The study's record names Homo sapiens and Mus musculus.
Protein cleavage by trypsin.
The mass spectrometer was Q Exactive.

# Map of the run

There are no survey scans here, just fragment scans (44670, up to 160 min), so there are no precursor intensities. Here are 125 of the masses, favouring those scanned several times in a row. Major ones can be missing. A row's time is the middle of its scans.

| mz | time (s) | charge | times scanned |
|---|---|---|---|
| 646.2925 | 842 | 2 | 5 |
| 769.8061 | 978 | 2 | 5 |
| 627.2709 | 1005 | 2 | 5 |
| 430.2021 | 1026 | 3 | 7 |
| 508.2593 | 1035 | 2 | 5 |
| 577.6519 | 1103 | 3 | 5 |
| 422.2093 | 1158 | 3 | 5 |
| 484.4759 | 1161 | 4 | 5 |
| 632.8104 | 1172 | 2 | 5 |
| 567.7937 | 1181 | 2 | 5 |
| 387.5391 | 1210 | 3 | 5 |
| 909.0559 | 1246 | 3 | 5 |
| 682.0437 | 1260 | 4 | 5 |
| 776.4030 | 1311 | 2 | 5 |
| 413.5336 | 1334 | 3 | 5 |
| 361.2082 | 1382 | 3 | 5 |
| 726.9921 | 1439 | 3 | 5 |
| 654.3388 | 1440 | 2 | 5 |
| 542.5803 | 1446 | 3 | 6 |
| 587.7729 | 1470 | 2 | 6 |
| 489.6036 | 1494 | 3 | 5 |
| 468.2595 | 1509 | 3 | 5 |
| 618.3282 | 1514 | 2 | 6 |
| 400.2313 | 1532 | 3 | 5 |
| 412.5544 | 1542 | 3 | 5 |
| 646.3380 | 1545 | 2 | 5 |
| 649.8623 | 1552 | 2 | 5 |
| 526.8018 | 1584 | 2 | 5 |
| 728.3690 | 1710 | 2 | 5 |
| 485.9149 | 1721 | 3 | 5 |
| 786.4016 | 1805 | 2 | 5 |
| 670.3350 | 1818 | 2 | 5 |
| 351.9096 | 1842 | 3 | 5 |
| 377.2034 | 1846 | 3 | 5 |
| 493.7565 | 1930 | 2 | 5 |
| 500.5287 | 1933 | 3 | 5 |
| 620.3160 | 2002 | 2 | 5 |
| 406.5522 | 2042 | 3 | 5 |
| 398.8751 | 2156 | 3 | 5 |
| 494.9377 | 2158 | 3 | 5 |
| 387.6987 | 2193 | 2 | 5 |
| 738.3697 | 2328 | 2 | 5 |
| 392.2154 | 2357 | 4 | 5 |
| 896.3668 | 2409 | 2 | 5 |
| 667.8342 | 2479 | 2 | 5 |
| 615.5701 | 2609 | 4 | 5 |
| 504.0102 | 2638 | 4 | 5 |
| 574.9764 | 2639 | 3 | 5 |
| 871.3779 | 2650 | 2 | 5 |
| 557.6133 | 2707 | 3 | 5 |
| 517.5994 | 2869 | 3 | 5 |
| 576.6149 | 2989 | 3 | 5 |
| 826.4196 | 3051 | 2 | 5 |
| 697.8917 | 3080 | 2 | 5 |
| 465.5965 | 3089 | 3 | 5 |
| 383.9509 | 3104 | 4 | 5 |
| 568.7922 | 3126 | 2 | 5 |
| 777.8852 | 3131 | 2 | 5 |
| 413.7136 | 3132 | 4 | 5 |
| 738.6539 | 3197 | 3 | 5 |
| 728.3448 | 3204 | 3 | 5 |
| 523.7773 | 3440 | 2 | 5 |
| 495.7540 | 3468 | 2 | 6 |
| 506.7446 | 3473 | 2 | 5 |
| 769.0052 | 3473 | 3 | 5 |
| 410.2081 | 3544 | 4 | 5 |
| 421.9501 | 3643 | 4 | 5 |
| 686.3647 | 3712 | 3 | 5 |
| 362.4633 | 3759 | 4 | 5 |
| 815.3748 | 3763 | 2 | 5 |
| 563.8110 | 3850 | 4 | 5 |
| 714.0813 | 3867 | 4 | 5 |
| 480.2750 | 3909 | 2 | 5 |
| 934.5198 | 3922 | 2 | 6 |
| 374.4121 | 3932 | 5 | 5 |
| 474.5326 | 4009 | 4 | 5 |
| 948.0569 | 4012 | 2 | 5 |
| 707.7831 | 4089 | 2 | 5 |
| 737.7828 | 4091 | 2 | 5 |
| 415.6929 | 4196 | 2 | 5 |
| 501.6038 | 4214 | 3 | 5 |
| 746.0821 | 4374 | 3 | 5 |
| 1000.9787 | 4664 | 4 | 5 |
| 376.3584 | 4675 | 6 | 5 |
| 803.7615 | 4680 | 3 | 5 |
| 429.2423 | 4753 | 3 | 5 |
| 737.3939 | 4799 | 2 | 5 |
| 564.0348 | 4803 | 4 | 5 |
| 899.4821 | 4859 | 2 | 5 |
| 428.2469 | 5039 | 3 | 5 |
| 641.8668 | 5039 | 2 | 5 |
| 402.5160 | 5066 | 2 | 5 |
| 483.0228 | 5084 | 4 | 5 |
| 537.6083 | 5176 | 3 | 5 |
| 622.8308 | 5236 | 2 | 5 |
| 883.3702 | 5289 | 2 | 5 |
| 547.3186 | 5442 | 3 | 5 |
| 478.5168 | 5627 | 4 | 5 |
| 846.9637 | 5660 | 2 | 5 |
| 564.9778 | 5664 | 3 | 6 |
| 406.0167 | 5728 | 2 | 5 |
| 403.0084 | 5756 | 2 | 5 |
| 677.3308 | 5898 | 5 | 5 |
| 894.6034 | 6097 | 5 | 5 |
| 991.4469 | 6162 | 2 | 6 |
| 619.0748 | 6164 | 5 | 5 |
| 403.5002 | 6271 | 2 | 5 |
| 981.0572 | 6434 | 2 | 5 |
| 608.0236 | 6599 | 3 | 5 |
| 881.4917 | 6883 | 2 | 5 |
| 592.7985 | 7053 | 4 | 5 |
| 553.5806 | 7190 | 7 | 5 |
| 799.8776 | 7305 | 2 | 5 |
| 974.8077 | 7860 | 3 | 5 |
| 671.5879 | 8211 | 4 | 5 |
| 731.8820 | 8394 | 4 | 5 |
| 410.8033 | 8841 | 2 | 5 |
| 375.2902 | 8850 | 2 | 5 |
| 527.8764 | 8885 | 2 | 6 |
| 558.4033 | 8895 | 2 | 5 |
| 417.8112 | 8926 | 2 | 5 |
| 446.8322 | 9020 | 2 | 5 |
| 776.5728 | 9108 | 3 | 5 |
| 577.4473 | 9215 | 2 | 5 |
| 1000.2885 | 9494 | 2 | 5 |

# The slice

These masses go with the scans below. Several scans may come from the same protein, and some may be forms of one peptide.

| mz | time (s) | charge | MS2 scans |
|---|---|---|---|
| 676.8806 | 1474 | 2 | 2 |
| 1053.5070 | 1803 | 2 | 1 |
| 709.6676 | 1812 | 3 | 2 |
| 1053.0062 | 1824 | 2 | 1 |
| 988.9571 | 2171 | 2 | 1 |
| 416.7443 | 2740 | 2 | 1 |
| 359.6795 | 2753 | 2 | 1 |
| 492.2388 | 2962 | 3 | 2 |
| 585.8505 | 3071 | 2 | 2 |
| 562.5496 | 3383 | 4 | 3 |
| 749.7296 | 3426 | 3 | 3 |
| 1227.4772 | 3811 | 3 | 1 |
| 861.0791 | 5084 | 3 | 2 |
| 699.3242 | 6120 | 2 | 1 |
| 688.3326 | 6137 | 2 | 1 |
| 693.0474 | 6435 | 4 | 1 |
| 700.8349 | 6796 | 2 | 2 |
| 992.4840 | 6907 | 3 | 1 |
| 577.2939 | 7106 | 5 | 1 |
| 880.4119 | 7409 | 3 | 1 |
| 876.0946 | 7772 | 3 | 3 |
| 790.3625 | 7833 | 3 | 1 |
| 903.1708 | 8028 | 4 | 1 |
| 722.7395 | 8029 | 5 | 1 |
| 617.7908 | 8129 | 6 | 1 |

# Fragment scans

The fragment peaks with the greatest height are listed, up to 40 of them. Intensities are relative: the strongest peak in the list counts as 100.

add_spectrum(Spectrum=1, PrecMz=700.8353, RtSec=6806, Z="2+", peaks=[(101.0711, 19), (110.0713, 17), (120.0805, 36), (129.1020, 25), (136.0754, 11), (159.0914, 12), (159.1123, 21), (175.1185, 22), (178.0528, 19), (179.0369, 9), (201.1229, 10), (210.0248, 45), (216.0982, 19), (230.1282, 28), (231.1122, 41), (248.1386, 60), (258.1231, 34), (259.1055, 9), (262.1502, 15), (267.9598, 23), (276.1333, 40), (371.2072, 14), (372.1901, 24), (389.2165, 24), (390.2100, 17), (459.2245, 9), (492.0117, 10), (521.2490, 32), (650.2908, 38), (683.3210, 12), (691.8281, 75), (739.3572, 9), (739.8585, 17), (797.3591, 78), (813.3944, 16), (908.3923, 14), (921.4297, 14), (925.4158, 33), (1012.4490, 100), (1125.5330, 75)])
Possible peptides: {"QFLSQFEMQSR": "99%"}
Source protein: Cleavage and polyadenylation specificity factor subunit 6 (CPSF6, Q16630)
Peak assignments: 175.1185: y1+; 262.1502: y2+; 390.2100: y3+; 521.2490: y4+; 650.2908: y5+; 797.3591: y6+; 925.4158: y7+; 1012.4490: y8+; 1125.5330: y9+; 276.1333: b2+; 389.2165: b3+; 908.3923: y7-NH3+; 258.1231: b2-H2O+; 259.1055: b2-NH3+; 371.2072: b3-H2O+; 372.1901: b3-NH3+; 459.2245: b4-NH3+; 101.0711: a1+; 248.1386: a2+; 691.8281: p-H2O++; 201.1229: int. LS; 216.0982: int. SQ; 120.0805: immonium F

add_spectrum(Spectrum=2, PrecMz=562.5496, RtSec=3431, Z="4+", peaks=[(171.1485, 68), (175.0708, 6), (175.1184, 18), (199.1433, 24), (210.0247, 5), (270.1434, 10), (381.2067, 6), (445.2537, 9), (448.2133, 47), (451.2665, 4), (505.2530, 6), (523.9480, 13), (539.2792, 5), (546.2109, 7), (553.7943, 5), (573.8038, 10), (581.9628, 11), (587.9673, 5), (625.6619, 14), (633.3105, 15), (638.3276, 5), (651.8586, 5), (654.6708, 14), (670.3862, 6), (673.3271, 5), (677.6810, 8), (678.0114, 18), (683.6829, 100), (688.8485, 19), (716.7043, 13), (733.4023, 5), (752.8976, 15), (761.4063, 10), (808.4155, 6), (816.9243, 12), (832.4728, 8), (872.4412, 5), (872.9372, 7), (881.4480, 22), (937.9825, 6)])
Possible peptides: {"VVSSIEQKTEGAEKKQQMAR": "99%"}
Source protein: 14-3-3 protein zeta/delta (YWHAZ, P63104)
Peak assignments: 175.1184: y1+; 505.2530: y4+; 633.3105: y5+; 761.4063: y6+; 381.2067: y6++; 445.2537: y7++; 573.8038: y10++; 638.3276: y11++; 688.8485: y12++; 752.8976: y13++; 816.9243: y14++; 881.4480: y15++; 587.9673: y15+++; 937.9825: y16++; 625.6619: y16+++; 654.6708: y17+++; 683.6829: y18+++; 716.7043: y19+++; 199.1433: b2+; 808.4155: y14-NH3++; 872.4412: y15-H2O++; 872.9372: y15-NH3++; 171.1485: a2+; 175.0708: int. SS

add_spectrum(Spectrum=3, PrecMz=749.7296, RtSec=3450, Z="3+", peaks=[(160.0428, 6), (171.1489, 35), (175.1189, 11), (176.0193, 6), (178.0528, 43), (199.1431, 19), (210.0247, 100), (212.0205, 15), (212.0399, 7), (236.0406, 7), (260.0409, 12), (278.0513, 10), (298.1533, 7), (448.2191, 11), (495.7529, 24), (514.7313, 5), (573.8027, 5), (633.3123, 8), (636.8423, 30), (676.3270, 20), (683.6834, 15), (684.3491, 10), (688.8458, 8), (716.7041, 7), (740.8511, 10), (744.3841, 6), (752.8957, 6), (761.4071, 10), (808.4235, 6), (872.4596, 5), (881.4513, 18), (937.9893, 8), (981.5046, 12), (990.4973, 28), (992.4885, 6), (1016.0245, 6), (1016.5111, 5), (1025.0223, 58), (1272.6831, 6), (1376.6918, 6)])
Same neutral mass as scan 2, in a different charge state and at about the same time. Shared peaks include that scan's y6+, y10++, y12++, y13++, y15++, y16++, y18+++ and y19+++.
Possible peptides: {"VVSSIEQKTEGAEKKQQMAR": "99%"}
Source protein: 14-3-3 protein zeta/delta (YWHAZ, P63104)
Peak assignments: 175.1189: y1+; 633.3123: y5+; 761.4071: y6+; 573.8027: y10++; 1376.6918: y12+; 688.8458: y12++; 752.8957: y13++; 881.4513: y15++; 937.9893: y16++; 981.5046: y17++; 1025.0223: y18++; 683.6834: y18+++; 716.7041: y19+++; 199.1431: b2+; 744.3841: y6-NH3+; 1016.0245: y18-H2O++; 1016.5111: y18-NH3++; 171.1489: a2+

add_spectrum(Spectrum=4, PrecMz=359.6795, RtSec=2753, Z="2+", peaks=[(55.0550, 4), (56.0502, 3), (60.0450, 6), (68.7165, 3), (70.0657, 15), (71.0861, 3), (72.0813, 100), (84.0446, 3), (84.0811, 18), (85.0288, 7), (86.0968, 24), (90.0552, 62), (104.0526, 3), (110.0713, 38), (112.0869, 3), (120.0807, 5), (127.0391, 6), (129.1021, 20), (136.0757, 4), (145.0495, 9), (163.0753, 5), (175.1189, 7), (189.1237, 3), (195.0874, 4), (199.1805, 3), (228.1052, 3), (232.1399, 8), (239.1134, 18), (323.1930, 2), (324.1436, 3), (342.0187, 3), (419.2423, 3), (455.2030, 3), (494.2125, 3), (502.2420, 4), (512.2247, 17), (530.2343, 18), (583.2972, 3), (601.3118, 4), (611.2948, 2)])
Possible peptides: no reliable match

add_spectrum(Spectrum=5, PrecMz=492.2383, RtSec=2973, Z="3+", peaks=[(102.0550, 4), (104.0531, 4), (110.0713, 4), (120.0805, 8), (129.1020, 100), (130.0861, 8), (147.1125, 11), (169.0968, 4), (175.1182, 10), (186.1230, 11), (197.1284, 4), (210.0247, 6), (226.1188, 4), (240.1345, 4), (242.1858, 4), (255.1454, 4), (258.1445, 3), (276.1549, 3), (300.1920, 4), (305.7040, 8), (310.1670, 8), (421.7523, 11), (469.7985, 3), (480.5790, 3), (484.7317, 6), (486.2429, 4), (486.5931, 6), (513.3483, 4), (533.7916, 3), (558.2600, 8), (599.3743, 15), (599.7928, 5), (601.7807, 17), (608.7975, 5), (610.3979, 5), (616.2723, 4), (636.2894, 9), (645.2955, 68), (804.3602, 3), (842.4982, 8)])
Possible peptides: {"GKSSFFSDRGSGSR": "90%"}
Source protein: ATP-dependent RNA helicase DDX3X (DDX3X, O00571)
Peak assignments: 175.1182: y1+; 310.1670: y6++; 484.7317: y9++; 558.2600: y10++; 601.7807: y11++; 645.2955: y12++; 186.1230: b2+; 804.3602: y8-NH3+; 636.2894: y12-H2O++; 169.0968: b2-NH3+; 255.1454: b3-H2O+; 120.0805: immonium F

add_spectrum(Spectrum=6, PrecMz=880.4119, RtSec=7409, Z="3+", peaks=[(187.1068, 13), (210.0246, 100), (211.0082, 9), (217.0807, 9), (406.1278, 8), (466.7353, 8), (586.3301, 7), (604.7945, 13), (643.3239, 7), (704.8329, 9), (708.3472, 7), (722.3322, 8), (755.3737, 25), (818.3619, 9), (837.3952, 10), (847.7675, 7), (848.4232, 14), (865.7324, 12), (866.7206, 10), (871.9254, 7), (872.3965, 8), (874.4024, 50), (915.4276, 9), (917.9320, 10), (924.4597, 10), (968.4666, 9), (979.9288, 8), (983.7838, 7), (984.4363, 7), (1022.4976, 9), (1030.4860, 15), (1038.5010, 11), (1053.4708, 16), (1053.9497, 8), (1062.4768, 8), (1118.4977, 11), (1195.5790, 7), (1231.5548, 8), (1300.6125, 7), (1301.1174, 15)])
Possible peptides: {"EMDTARTPLSEAEFEEIMNRNR": "60%"}
Source protein: Cleavage and polyadenylation specificity factor subunit 6 (CPSF6, Q16630), if the peptide is right
Peak assignments: 466.7353: y7++; 604.7945: y9++; 704.8329: y11++; 917.9320: y15++; 968.4666: y16++; 755.3737: y19+++; 837.3952: y21+++; 1231.5548: b11+; 874.4024: p-H2O+++

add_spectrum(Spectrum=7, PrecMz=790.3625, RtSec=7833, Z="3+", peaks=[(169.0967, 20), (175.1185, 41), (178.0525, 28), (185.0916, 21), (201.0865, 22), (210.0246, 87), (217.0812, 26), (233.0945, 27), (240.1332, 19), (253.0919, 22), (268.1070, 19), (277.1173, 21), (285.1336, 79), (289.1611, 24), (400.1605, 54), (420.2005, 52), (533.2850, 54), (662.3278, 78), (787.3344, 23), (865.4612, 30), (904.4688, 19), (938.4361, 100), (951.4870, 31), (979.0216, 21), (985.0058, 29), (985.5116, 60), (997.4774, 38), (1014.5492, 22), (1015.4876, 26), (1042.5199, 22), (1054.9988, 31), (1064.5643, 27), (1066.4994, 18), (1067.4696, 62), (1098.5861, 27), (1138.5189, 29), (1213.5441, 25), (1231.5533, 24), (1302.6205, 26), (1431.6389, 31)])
Possible peptides: {"EMDTARTPLSEAEFEEIMNR": "99%"}
Source protein: Cleavage and polyadenylation specificity factor subunit 6 (CPSF6, Q16630)
Peak assignments: 175.1185: y1+; 289.1611: y2+; 420.2005: y3+; 533.2850: y4+; 662.3278: y5+; 938.4361: y7+; 1067.4696: y8+; 1138.5189: y9+; 997.4774: y17++; 1054.9988: y18++; 1015.4876: b9+; 1231.5533: b11+; 1431.6389: b13+; 787.3344: b7-H2O+; 1213.5441: b11-H2O+; 233.0945: a2+; 201.0865: int. EA; 217.0812: int. DT; 277.1173: int. EF

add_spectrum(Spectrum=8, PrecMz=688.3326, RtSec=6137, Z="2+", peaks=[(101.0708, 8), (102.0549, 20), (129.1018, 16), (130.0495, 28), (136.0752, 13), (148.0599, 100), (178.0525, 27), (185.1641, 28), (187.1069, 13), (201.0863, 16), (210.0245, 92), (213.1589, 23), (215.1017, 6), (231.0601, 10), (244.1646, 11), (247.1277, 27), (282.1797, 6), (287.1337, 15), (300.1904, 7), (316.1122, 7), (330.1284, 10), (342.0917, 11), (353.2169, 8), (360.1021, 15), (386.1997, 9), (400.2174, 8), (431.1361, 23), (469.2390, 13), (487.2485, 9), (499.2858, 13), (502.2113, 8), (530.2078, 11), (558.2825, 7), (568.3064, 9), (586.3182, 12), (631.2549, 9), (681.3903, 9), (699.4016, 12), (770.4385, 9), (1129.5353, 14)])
Possible peptides: {"IVSAQSLAEDDVE": "99%"}
Source protein: Mitochondrial import receptor subunit TOM20 homolog (TOMM20, Q15388)
Peak assignments: 148.0599: y1+; 247.1277: y2+; 213.1589: b2+; 300.1904: b3+; 499.2858: b5+; 586.3182: b6+; 699.4016: b7+; 770.4385: b8+; 1129.5353: b11+; 130.0495: y1-H2O+; 282.1797: b3-H2O+; 353.2169: b4-H2O+; 568.3064: b6-H2O+; 681.3903: b7-H2O+; 185.1641: a2+; 187.1069: int. VS; 201.0863: int. AE; 215.1017: int. DV; 231.0601: int. DD; 287.1337: int. SAQ; 316.1122: int. AED; 330.1284: int. DDV; 342.0917: int. EDD-H2O; 360.1021: int. EDD; 386.1997: int. VSAQ; 400.2174: int. AQSL; 431.1361: int. AEDD; 101.0708: immonium Q; 102.0549: immonium E

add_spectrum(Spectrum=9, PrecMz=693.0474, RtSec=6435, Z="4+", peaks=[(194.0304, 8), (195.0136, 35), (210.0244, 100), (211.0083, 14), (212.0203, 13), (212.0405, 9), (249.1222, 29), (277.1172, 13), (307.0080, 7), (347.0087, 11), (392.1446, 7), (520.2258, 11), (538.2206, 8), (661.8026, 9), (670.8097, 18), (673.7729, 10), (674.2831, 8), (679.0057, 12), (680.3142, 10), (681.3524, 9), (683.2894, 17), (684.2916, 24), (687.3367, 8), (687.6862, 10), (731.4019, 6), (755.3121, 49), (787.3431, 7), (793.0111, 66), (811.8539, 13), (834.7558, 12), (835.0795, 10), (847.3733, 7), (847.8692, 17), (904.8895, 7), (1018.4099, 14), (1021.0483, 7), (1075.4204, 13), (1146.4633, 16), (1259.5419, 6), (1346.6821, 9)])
Possible peptides: {"FEDPRDAEDAIYGRN[Deamidated]GYDYGQC[Carbamidomethyl]R selected as M+1": "90%"}
Source protein: Serine/arginine-rich splicing factor 9 (SRSF9, Q13242)
Peak assignments: 520.2258: y4+; 683.2894: y5+; 1018.4099: y8+; 673.7729: y11++; 755.3121: y12++; 811.8539: y13++; 847.3733: y14++; 904.8895: y15++; 793.0111: y20+++; 277.1172: b2+; 392.1446: b3+; 1075.4204: b9+; 538.2206: b9++; 1146.4633: b10+; 1259.5419: b11+; 249.1222: a2+; 684.2916: int. PRDAED; 847.8692: y14++ iso1

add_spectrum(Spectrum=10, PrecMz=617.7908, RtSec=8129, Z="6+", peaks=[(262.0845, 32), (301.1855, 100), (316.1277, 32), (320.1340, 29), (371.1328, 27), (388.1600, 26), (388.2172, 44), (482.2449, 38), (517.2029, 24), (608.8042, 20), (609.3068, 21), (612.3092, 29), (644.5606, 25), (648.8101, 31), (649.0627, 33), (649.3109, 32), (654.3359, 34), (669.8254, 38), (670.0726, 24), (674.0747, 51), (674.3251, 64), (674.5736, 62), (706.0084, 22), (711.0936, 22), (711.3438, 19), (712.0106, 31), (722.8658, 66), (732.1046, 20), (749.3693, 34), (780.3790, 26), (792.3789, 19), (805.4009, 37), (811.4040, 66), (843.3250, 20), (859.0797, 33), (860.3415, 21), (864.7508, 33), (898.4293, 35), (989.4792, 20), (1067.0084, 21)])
Possible peptides: unknown

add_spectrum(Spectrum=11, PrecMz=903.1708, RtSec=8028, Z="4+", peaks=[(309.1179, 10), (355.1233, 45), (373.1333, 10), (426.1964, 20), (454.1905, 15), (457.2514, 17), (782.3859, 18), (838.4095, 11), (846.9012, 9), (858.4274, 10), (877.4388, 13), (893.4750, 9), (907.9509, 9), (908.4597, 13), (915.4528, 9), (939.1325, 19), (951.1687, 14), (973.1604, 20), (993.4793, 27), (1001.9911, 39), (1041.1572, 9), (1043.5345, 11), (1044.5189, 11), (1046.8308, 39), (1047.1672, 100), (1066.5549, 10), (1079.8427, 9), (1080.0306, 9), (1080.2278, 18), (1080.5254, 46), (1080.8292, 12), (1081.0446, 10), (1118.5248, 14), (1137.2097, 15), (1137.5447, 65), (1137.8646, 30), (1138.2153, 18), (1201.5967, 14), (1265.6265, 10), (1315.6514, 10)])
Possible peptides: {"EAGDVC[Carbamidomethyl]YADVQKDGVGMVEYLRKEDMEYALR": "90%"}
Source protein: Serine/arginine-rich splicing factor 9 (SRSF9, Q13242)
Peak assignments: 782.3859: y6+; 858.4274: y13++; 907.9509: y14++; 1001.9911: y16++; 1080.0306: y18++; 1137.5447: y19++; 1201.5967: y20++; 1265.6265: y21++; 915.4528: y23+++; 939.1325: y24+++; 993.4793: y25+++; 1046.8308: y26+++; 1079.8427: y27+++; 1137.2097: y29+++; 373.1333: b4+; 355.1233: b4-H2O+; 454.1905: b5-H2O+; 908.4597: y14++ iso1; 1047.1672: y26+++ iso1

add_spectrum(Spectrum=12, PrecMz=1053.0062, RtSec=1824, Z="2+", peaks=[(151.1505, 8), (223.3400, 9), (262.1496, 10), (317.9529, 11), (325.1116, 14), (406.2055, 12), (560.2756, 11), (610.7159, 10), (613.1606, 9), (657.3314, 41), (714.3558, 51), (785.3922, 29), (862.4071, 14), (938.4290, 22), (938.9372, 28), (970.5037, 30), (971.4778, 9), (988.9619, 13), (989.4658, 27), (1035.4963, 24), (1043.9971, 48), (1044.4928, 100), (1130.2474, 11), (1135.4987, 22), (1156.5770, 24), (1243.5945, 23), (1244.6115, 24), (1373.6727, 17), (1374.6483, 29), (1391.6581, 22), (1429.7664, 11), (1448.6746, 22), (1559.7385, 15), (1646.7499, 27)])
Possible peptides: {"KTTQSGQMSGEGKAGPPGGSSR": "99%"}
Source protein: Cleavage and polyadenylation specificity factor subunit 6 (CPSF6, Q16630)
Peak assignments: 262.1496: y2+; 406.2055: y4+; 560.2756: y6+; 657.3314: y7+; 714.3558: y8+; 785.3922: y9+; 970.5037: y11+; 1156.5770: y13+; 1243.5945: y14+; 1374.6483: y15+; 1559.7385: y17+; 1646.7499: y18+; 938.4290: y20++; 988.9619: y21++; 862.4071: b8+; 1135.4987: b11+; 1391.6581: b14+; 1448.6746: b15+; 1373.6727: b14-H2O+; 1043.9971: p-H2O++; 1044.4928: p-NH3++; 938.9372: y20++ iso1; 989.4658: y21++ iso1

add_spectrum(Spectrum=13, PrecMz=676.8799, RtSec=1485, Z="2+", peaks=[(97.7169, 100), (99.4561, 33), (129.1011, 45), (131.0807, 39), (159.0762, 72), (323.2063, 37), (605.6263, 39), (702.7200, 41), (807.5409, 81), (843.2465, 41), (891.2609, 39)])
Possible peptides: {"SAEGSNPPKPLKK": "60%"}
Source protein: Retinoblastoma-associated protein (RB1, P06400), if the peptide is right
Peak assignments: 807.5409: y7+; 159.0762: b2+; 129.1011: y1-H2O+; 131.0807: a2+; 323.2063: int. PPK

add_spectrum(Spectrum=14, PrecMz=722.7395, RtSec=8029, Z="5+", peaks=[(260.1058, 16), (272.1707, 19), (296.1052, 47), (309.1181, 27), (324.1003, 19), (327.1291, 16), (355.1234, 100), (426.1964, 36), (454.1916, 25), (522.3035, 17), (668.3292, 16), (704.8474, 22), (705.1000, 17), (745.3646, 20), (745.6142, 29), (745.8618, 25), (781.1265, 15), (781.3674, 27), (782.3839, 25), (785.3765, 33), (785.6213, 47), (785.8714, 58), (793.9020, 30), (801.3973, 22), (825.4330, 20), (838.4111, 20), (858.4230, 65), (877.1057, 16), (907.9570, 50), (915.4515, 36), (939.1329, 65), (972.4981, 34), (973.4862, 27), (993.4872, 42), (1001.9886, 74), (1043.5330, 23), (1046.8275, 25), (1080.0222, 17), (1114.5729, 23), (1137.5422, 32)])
Same neutral mass as scan 11, in a different charge state and at about the same time. Recurring here: scan 11's y14++, y16++, y18++, y19++, y23+++, y24+++, y25+++ and y26+++.
Possible peptides: {"EAGDVC[Carbamidomethyl]YADVQKDGVGMVEYLRKEDMEYALR": "99%"}
Source protein: Serine/arginine-rich splicing factor 9 (SRSF9, Q13242)
Peak assignments: 522.3035: y4+; 782.3839: y6+; 793.9020: y12++; 858.4230: y13++; 907.9570: y14++; 973.4862: y15++; 1001.9886: y16++; 668.3292: y16+++; 1080.0222: y18++; 1137.5422: y19++; 801.3973: y20+++; 877.1057: y22+++; 915.4515: y23+++; 939.1329: y24+++; 993.4872: y25+++; 1046.8275: y26+++; 355.1234: b4-H2O+; 454.1916: b5-H2O+; 260.1058: int. VC[Carbamidomethyl]; 296.1052: int. C[Carbamidomethyl]Y-CO; 324.1003: int. C[Carbamidomethyl]Y

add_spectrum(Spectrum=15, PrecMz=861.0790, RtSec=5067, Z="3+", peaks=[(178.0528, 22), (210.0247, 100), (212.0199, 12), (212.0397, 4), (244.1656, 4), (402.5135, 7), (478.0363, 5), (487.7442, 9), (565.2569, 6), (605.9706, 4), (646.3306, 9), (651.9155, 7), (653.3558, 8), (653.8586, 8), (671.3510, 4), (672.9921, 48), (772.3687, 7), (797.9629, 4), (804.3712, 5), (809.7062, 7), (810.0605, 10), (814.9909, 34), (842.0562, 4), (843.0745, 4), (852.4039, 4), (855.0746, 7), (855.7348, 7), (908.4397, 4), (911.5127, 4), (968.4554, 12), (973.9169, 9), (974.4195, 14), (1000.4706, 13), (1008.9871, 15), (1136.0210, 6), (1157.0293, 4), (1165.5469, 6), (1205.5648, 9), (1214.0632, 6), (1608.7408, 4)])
Possible peptides: {"GPPPTDPYGRPPPYDRGDYGPPGR": "90%"}
Source protein: Cleavage and polyadenylation specificity factor subunit 6 (CPSF6, Q16630)
Peak assignments: 646.3306: y6+; 487.7442: y9++; 772.3687: y14++; 1008.9871: y18++; 1165.5469: y21++; 1214.0632: y22++; 565.2569: b6+; 804.3712: b15++; 968.4554: b18++; 1000.4706: y18-NH3++; 1157.0293: y21-NH3++; 1205.5648: y22-NH3++; 855.0746: p-H2O+++

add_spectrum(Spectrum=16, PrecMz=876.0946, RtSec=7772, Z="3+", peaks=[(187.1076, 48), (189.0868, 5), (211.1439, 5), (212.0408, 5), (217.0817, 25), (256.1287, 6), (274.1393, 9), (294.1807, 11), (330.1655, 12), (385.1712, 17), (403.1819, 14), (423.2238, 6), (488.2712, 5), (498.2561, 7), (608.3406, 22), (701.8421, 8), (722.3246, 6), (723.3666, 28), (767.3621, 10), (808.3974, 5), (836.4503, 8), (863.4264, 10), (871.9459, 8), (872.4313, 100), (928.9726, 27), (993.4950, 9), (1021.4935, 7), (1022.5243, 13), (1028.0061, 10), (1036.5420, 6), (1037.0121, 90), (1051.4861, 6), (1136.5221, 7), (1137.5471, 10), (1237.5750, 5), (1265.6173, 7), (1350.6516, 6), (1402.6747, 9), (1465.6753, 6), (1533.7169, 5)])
Possible peptides: {"LIIHGC[Carbamidomethyl]TPEDIKTYTC[Carbamidomethyl]DAKDFK selected as M+1": "85%"}
Source protein: Titin (Ttn, A2ASS6, Mus musculus)
Peak assignments: 294.1807: y2+; 608.3406: y5+; 723.3666: y6+; 1021.4935: b9+; 1136.5221: b10+; 871.9459: b15++; 863.4264: b15-NH3++

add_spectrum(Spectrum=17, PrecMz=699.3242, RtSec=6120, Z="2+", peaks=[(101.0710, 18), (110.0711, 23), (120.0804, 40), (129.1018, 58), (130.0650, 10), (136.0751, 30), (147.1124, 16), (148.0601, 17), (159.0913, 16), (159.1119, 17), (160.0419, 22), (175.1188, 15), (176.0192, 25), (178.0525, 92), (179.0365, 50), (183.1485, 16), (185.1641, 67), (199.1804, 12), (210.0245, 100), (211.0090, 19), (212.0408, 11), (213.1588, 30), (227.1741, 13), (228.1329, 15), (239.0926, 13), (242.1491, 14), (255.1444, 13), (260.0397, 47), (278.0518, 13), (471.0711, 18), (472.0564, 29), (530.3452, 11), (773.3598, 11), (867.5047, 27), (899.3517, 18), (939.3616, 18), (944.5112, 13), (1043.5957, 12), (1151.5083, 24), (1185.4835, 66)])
Possible peptides: {"IVSAQSLAEDDVE with a sodium ion in place of a proton (+21.982 Da); the site is not settled": "40%"}
Source protein: Mitochondrial import receptor subunit TOM20 homolog (TOMM20, Q15388), if the peptide is right
Peak assignments: 148.0601: y1+; 899.3517: y8+; 1185.4835: y11+; 213.1588: b2+; 1151.5083: b11+; 185.1641: a2+; 101.0710: immonium Q

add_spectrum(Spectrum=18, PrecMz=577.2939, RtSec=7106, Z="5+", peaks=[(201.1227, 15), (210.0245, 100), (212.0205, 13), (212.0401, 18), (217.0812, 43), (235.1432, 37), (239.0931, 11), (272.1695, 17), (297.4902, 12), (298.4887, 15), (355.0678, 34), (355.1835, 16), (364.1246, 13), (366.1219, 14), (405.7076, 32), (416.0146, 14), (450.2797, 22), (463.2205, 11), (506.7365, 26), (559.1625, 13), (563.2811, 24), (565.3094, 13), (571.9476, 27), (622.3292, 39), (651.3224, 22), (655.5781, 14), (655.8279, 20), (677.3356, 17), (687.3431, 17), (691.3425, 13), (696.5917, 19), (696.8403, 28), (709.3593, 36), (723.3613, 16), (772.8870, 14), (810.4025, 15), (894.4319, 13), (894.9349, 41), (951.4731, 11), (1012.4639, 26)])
Possible peptides: unknown

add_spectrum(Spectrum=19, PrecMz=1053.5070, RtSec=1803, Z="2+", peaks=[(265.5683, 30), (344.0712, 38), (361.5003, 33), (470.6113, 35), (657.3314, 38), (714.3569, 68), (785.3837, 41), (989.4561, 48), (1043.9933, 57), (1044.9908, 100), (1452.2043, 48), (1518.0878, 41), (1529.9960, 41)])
Possible peptides: {"KTTQSGQMSGEGKAGPPGGSSR selected as M+1": "55%"}
Source protein: Cleavage and polyadenylation specificity factor subunit 6 (CPSF6, Q16630), if the peptide is right
Peak assignments: 657.3314: y7+; 714.3569: y8+; 785.3837: y9+; 1043.9933: p-H2O++

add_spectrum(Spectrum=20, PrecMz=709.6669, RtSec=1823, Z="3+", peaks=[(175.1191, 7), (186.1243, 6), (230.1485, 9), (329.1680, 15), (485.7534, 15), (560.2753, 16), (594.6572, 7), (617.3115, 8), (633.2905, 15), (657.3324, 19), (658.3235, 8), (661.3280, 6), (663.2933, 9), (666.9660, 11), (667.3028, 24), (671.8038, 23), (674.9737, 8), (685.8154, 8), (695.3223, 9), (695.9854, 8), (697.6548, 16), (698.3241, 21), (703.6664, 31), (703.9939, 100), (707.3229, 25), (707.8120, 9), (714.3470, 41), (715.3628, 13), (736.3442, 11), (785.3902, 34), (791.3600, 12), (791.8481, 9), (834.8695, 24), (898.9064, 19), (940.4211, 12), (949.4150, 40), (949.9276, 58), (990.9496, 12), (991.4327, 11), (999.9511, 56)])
Relative to scan 12, this peptide measures about 21.98 Da heavier. Recurring here: scan 12's y6+, y7+, y8+ and y9+. Moved by the same mass, divided by the ion's charge: that scan's y20++ to 949.4150, y21++ to 999.9511.
Possible peptides: {"KTTQSGQMSGEGKAGPPGGSSR + a sodium ion in place of a proton (+21.982 Da) (site open)": "90%"}
Source protein: Cleavage and polyadenylation specificity factor subunit 6 (CPSF6, Q16630)
Peak assignments: 175.1191: y1+; 560.2753: y6+; 657.3324: y7+; 329.1680: y7++; 714.3470: y8+; 785.3902: y9+; 485.7534: y11++; 633.2905: y14++; 791.3600: y17++; 834.8695: y18++; 898.9064: y19++; 949.4150: y20++; 999.9511: y21++; 666.9660: y21+++; 230.1485: b2+; 671.8038: b13++; 707.3229: b14++; 940.4211: y20-H2O++; 990.9496: y21-H2O++; 991.4327: y21-NH3++; 663.2933: b13-NH3++; 698.3241: b14-H2O++; 703.6664: p-H2O+++; 703.9939: p-NH3+++; 186.1243: int. GK; 667.3028: y21+++ iso1

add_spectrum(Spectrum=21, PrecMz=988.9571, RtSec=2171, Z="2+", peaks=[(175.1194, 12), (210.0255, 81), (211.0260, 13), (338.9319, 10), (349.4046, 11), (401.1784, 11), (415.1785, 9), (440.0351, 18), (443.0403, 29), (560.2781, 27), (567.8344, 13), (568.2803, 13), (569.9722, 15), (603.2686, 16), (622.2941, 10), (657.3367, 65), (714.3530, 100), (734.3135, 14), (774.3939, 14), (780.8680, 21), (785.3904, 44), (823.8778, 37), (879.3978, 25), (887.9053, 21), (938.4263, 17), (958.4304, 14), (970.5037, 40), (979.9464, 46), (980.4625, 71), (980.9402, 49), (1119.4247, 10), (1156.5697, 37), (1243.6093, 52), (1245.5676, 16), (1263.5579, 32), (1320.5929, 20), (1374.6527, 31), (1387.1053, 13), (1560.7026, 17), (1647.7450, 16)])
Against scan 12, the neutral mass is about 128.10 Da lighter. Recurring here: scan 12's y7+, y8+, y9+, y11+, y13+, y14+, y15+ and y20++. Moved by the same mass: that scan's b8+ to 734.3135 (b7+ here), b14+ to 1263.5579 (b13+ here), b15+ to 1320.5929 (b14+ here).
Possible peptides: {"TTQSGQMSGEGKAGPPGGSSR": "99%"}
Source protein: Cleavage and polyadenylation specificity factor subunit 6 (CPSF6, Q16630)
Peak assignments: 175.1194: y1+; 560.2781: y6+; 657.3367: y7+; 714.3530: y8+; 785.3904: y9+; 970.5037: y11+; 1156.5697: y13+; 1243.6093: y14+; 622.2941: y14++; 1374.6527: y15+; 823.8778: y18++; 887.9053: y19++; 938.4263: y20++; 603.2686: b6+; 734.3135: b7+; 1263.5579: b13+; 1320.5929: b14+; 879.3978: y19-NH3++; 1245.5676: b13-H2O+; 979.9464: p-H2O++; 980.4625: p-NH3++; 401.1784: int. QSGQ

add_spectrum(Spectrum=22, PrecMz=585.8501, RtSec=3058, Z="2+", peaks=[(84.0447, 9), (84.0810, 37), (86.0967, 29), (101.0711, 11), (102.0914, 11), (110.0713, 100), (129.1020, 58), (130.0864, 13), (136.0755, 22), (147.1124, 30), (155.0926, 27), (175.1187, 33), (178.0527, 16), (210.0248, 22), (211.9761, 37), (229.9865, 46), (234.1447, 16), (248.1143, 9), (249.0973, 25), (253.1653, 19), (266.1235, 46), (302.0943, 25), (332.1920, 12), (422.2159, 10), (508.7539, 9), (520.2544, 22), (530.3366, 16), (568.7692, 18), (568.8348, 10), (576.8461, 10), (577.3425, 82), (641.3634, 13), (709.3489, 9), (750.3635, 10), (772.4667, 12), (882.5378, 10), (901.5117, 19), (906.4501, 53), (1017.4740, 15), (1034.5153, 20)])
Possible peptides: {"IREIELKNR": "99%"}
Source protein: Serine/arginine-rich splicing factor 9 (SRSF9, Q13242)
Peak assignments: 175.1187: y1+; 530.3366: y4+; 772.4667: y6+; 901.5117: y7+; 641.3634: b5+; 882.5378: b7+; 253.1653: b2-NH3+; 576.8461: p-H2O++; 577.3425: p-NH3++; 84.0447: immonium E-H2O; 84.0810: immonium K-NH3; 86.0967: immonium L/I

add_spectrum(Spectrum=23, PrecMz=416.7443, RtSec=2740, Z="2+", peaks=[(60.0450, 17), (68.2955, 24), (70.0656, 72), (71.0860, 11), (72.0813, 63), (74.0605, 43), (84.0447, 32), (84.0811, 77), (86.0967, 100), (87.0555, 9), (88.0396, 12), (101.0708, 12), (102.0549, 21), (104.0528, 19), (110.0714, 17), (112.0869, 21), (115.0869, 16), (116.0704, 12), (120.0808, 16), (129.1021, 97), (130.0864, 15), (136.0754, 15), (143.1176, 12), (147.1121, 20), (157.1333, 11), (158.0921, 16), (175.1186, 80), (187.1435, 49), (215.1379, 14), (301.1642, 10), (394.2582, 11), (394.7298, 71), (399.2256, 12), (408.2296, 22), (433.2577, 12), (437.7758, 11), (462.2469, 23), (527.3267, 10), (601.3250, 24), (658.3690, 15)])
Possible peptides: {"TLRGVMR": "95%"}
Source protein: Interleukin enhancer-binding factor 3 (ILF3, Q12906)
Peak assignments: 175.1186: y1+; 462.2469: y4+; 215.1379: b2+; 527.3267: b5+; 658.3690: b6+; 158.0921: y1-NH3+; 601.3250: y5-NH3+; 301.1642: y5-NH3++; 74.0605: a1+; 187.1435: a2+; 408.2296: p-NH3++; 72.0813: immonium V; 86.0967: immonium L/I; 104.0528: immonium M; 112.0869: immonium R-NH3

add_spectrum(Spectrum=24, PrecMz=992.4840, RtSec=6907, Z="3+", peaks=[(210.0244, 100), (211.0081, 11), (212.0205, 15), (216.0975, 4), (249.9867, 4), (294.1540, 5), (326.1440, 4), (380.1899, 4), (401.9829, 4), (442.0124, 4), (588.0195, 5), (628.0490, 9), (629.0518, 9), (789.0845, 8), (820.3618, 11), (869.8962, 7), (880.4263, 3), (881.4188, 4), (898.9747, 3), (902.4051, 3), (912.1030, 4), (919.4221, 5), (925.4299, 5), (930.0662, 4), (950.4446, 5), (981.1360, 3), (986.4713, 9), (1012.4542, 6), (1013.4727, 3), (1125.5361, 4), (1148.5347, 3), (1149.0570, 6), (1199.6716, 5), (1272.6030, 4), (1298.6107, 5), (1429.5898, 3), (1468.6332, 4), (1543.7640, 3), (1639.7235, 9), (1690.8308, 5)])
Possible peptides: {"ELHGQNPVVTPC[Carbamidomethyl]NKQFLSQFEMQSR selected as M+1": "50%", "ELHGQNPVVTPC[Carbamidomethyl]N[Deamidated]KQFLSQFEMQSR": "25%", "ELHGQNPVVTPC[Carbamidomethyl]NKQ[Deamidated]FLSQFEMQSR": "5%"}
Source protein: Cleavage and polyadenylation specificity factor subunit 6 (CPSF6, Q16630), if the peptide is right
Peak assignments, assuming the first: 925.4299: y7+; 1012.4542: y8+; 1125.5361: y9+; 1272.6030: y10+; 950.4446: y15++; 380.1899: b3+; 986.4713: p-NH3+++

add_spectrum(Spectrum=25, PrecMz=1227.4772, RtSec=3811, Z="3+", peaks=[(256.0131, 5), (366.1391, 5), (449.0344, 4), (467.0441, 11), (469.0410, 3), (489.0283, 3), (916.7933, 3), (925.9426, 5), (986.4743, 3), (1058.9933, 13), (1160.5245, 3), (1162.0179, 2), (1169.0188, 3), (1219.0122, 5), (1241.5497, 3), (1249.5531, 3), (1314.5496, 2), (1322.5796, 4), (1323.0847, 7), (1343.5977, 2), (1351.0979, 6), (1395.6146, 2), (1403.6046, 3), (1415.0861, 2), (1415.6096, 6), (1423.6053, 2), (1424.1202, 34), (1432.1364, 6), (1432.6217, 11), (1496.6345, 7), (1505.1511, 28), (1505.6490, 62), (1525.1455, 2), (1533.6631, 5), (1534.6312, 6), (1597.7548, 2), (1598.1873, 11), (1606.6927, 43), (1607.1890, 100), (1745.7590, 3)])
Possible peptides: unidentified

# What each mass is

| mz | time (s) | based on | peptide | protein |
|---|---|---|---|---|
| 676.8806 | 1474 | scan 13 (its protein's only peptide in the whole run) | SAEGSNPPKPLKK (uncertain) | RB1, if the peptide is right (rests on one peptide) |
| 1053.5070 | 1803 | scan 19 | KTTQSGQMSGEGKAGPPGGSSR selected as M+1 (uncertain) | CPSF6, if the peptide is right |
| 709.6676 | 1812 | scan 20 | KTTQSGQMSGEGKAGPPGGSSR with a sodium ion in place of a proton (+21.982 Da) (unlocalised) | CPSF6 |
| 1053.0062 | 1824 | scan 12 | KTTQSGQMSGEGKAGPPGGSSR | CPSF6 |
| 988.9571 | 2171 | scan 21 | TTQSGQMSGEGKAGPPGGSSR | CPSF6 |
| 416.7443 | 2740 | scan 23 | TLRGVMR | ILF3 |
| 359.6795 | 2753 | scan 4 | unknown | - |
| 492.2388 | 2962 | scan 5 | GKSSFFSDRGSGSR | DDX3X |
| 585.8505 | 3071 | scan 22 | IREIELKNR | SRSF9 |
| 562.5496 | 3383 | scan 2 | VVSSIEQKTEGAEKKQQMAR | YWHAZ |
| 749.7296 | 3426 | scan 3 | VVSSIEQKTEGAEKKQQMAR | YWHAZ |
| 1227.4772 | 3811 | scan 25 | unknown | - |
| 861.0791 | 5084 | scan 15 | GPPPTDPYGRPPPYDRGDYGPPGR | CPSF6 |
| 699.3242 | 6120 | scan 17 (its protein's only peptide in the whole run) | IVSAQSLAEDDVE with a sodium ion in place of a proton (+21.982 Da); the site is not settled (only a guess) | TOMM20, if the peptide is right (rests on one peptide) |
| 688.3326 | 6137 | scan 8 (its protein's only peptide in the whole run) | IVSAQSLAEDDVE | TOMM20 (rests on one peptide) |
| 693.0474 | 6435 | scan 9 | FEDPRDAEDAIYGRN[Deamidated]GYDYGQC[Carbamidomethyl]R selected as M+1 | SRSF9 |
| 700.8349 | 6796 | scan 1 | QFLSQFEMQSR | CPSF6 |
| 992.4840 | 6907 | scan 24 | ELHGQNPVVTPC[Carbamidomethyl]NKQFLSQFEMQSR selected as M+1 (uncertain) | CPSF6, if the peptide is right |
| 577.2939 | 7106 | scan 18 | unknown | - |
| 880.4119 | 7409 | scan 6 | EMDTARTPLSEAEFEEIMNRNR (uncertain) | CPSF6, if the peptide is right |
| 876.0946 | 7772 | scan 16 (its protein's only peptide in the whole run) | LIIHGC[Carbamidomethyl]TPEDIKTYTC[Carbamidomethyl]DAKDFK selected as M+1 | Ttn (rests on one peptide) |
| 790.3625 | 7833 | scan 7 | EMDTARTPLSEAEFEEIMNR | CPSF6 |
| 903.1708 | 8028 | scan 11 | EAGDVC[Carbamidomethyl]YADVQKDGVGMVEYLRKEDMEYALR | SRSF9 |
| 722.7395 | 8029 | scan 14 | EAGDVC[Carbamidomethyl]YADVQKDGVGMVEYLRKEDMEYALR | SRSF9 |
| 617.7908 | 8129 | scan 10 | unknown | - |

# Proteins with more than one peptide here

- Scans 1, 7, 12, 15, 20 and 21: 5 peptides of Cleavage and polyadenylation specificity factor subunit 6 (CPSF6, Q16630). These scans cover residues 162-194 and 377-420 of its 551 residues. Scans 6, 19 and 24 may belong here too.
- Scans 9, 11, 14 and 22: 3 peptides of Serine/arginine-rich splicing factor 9 (SRSF9, Q13242). These scans cover residues 40-48, 59-81 and 133-163 of its 221 residues.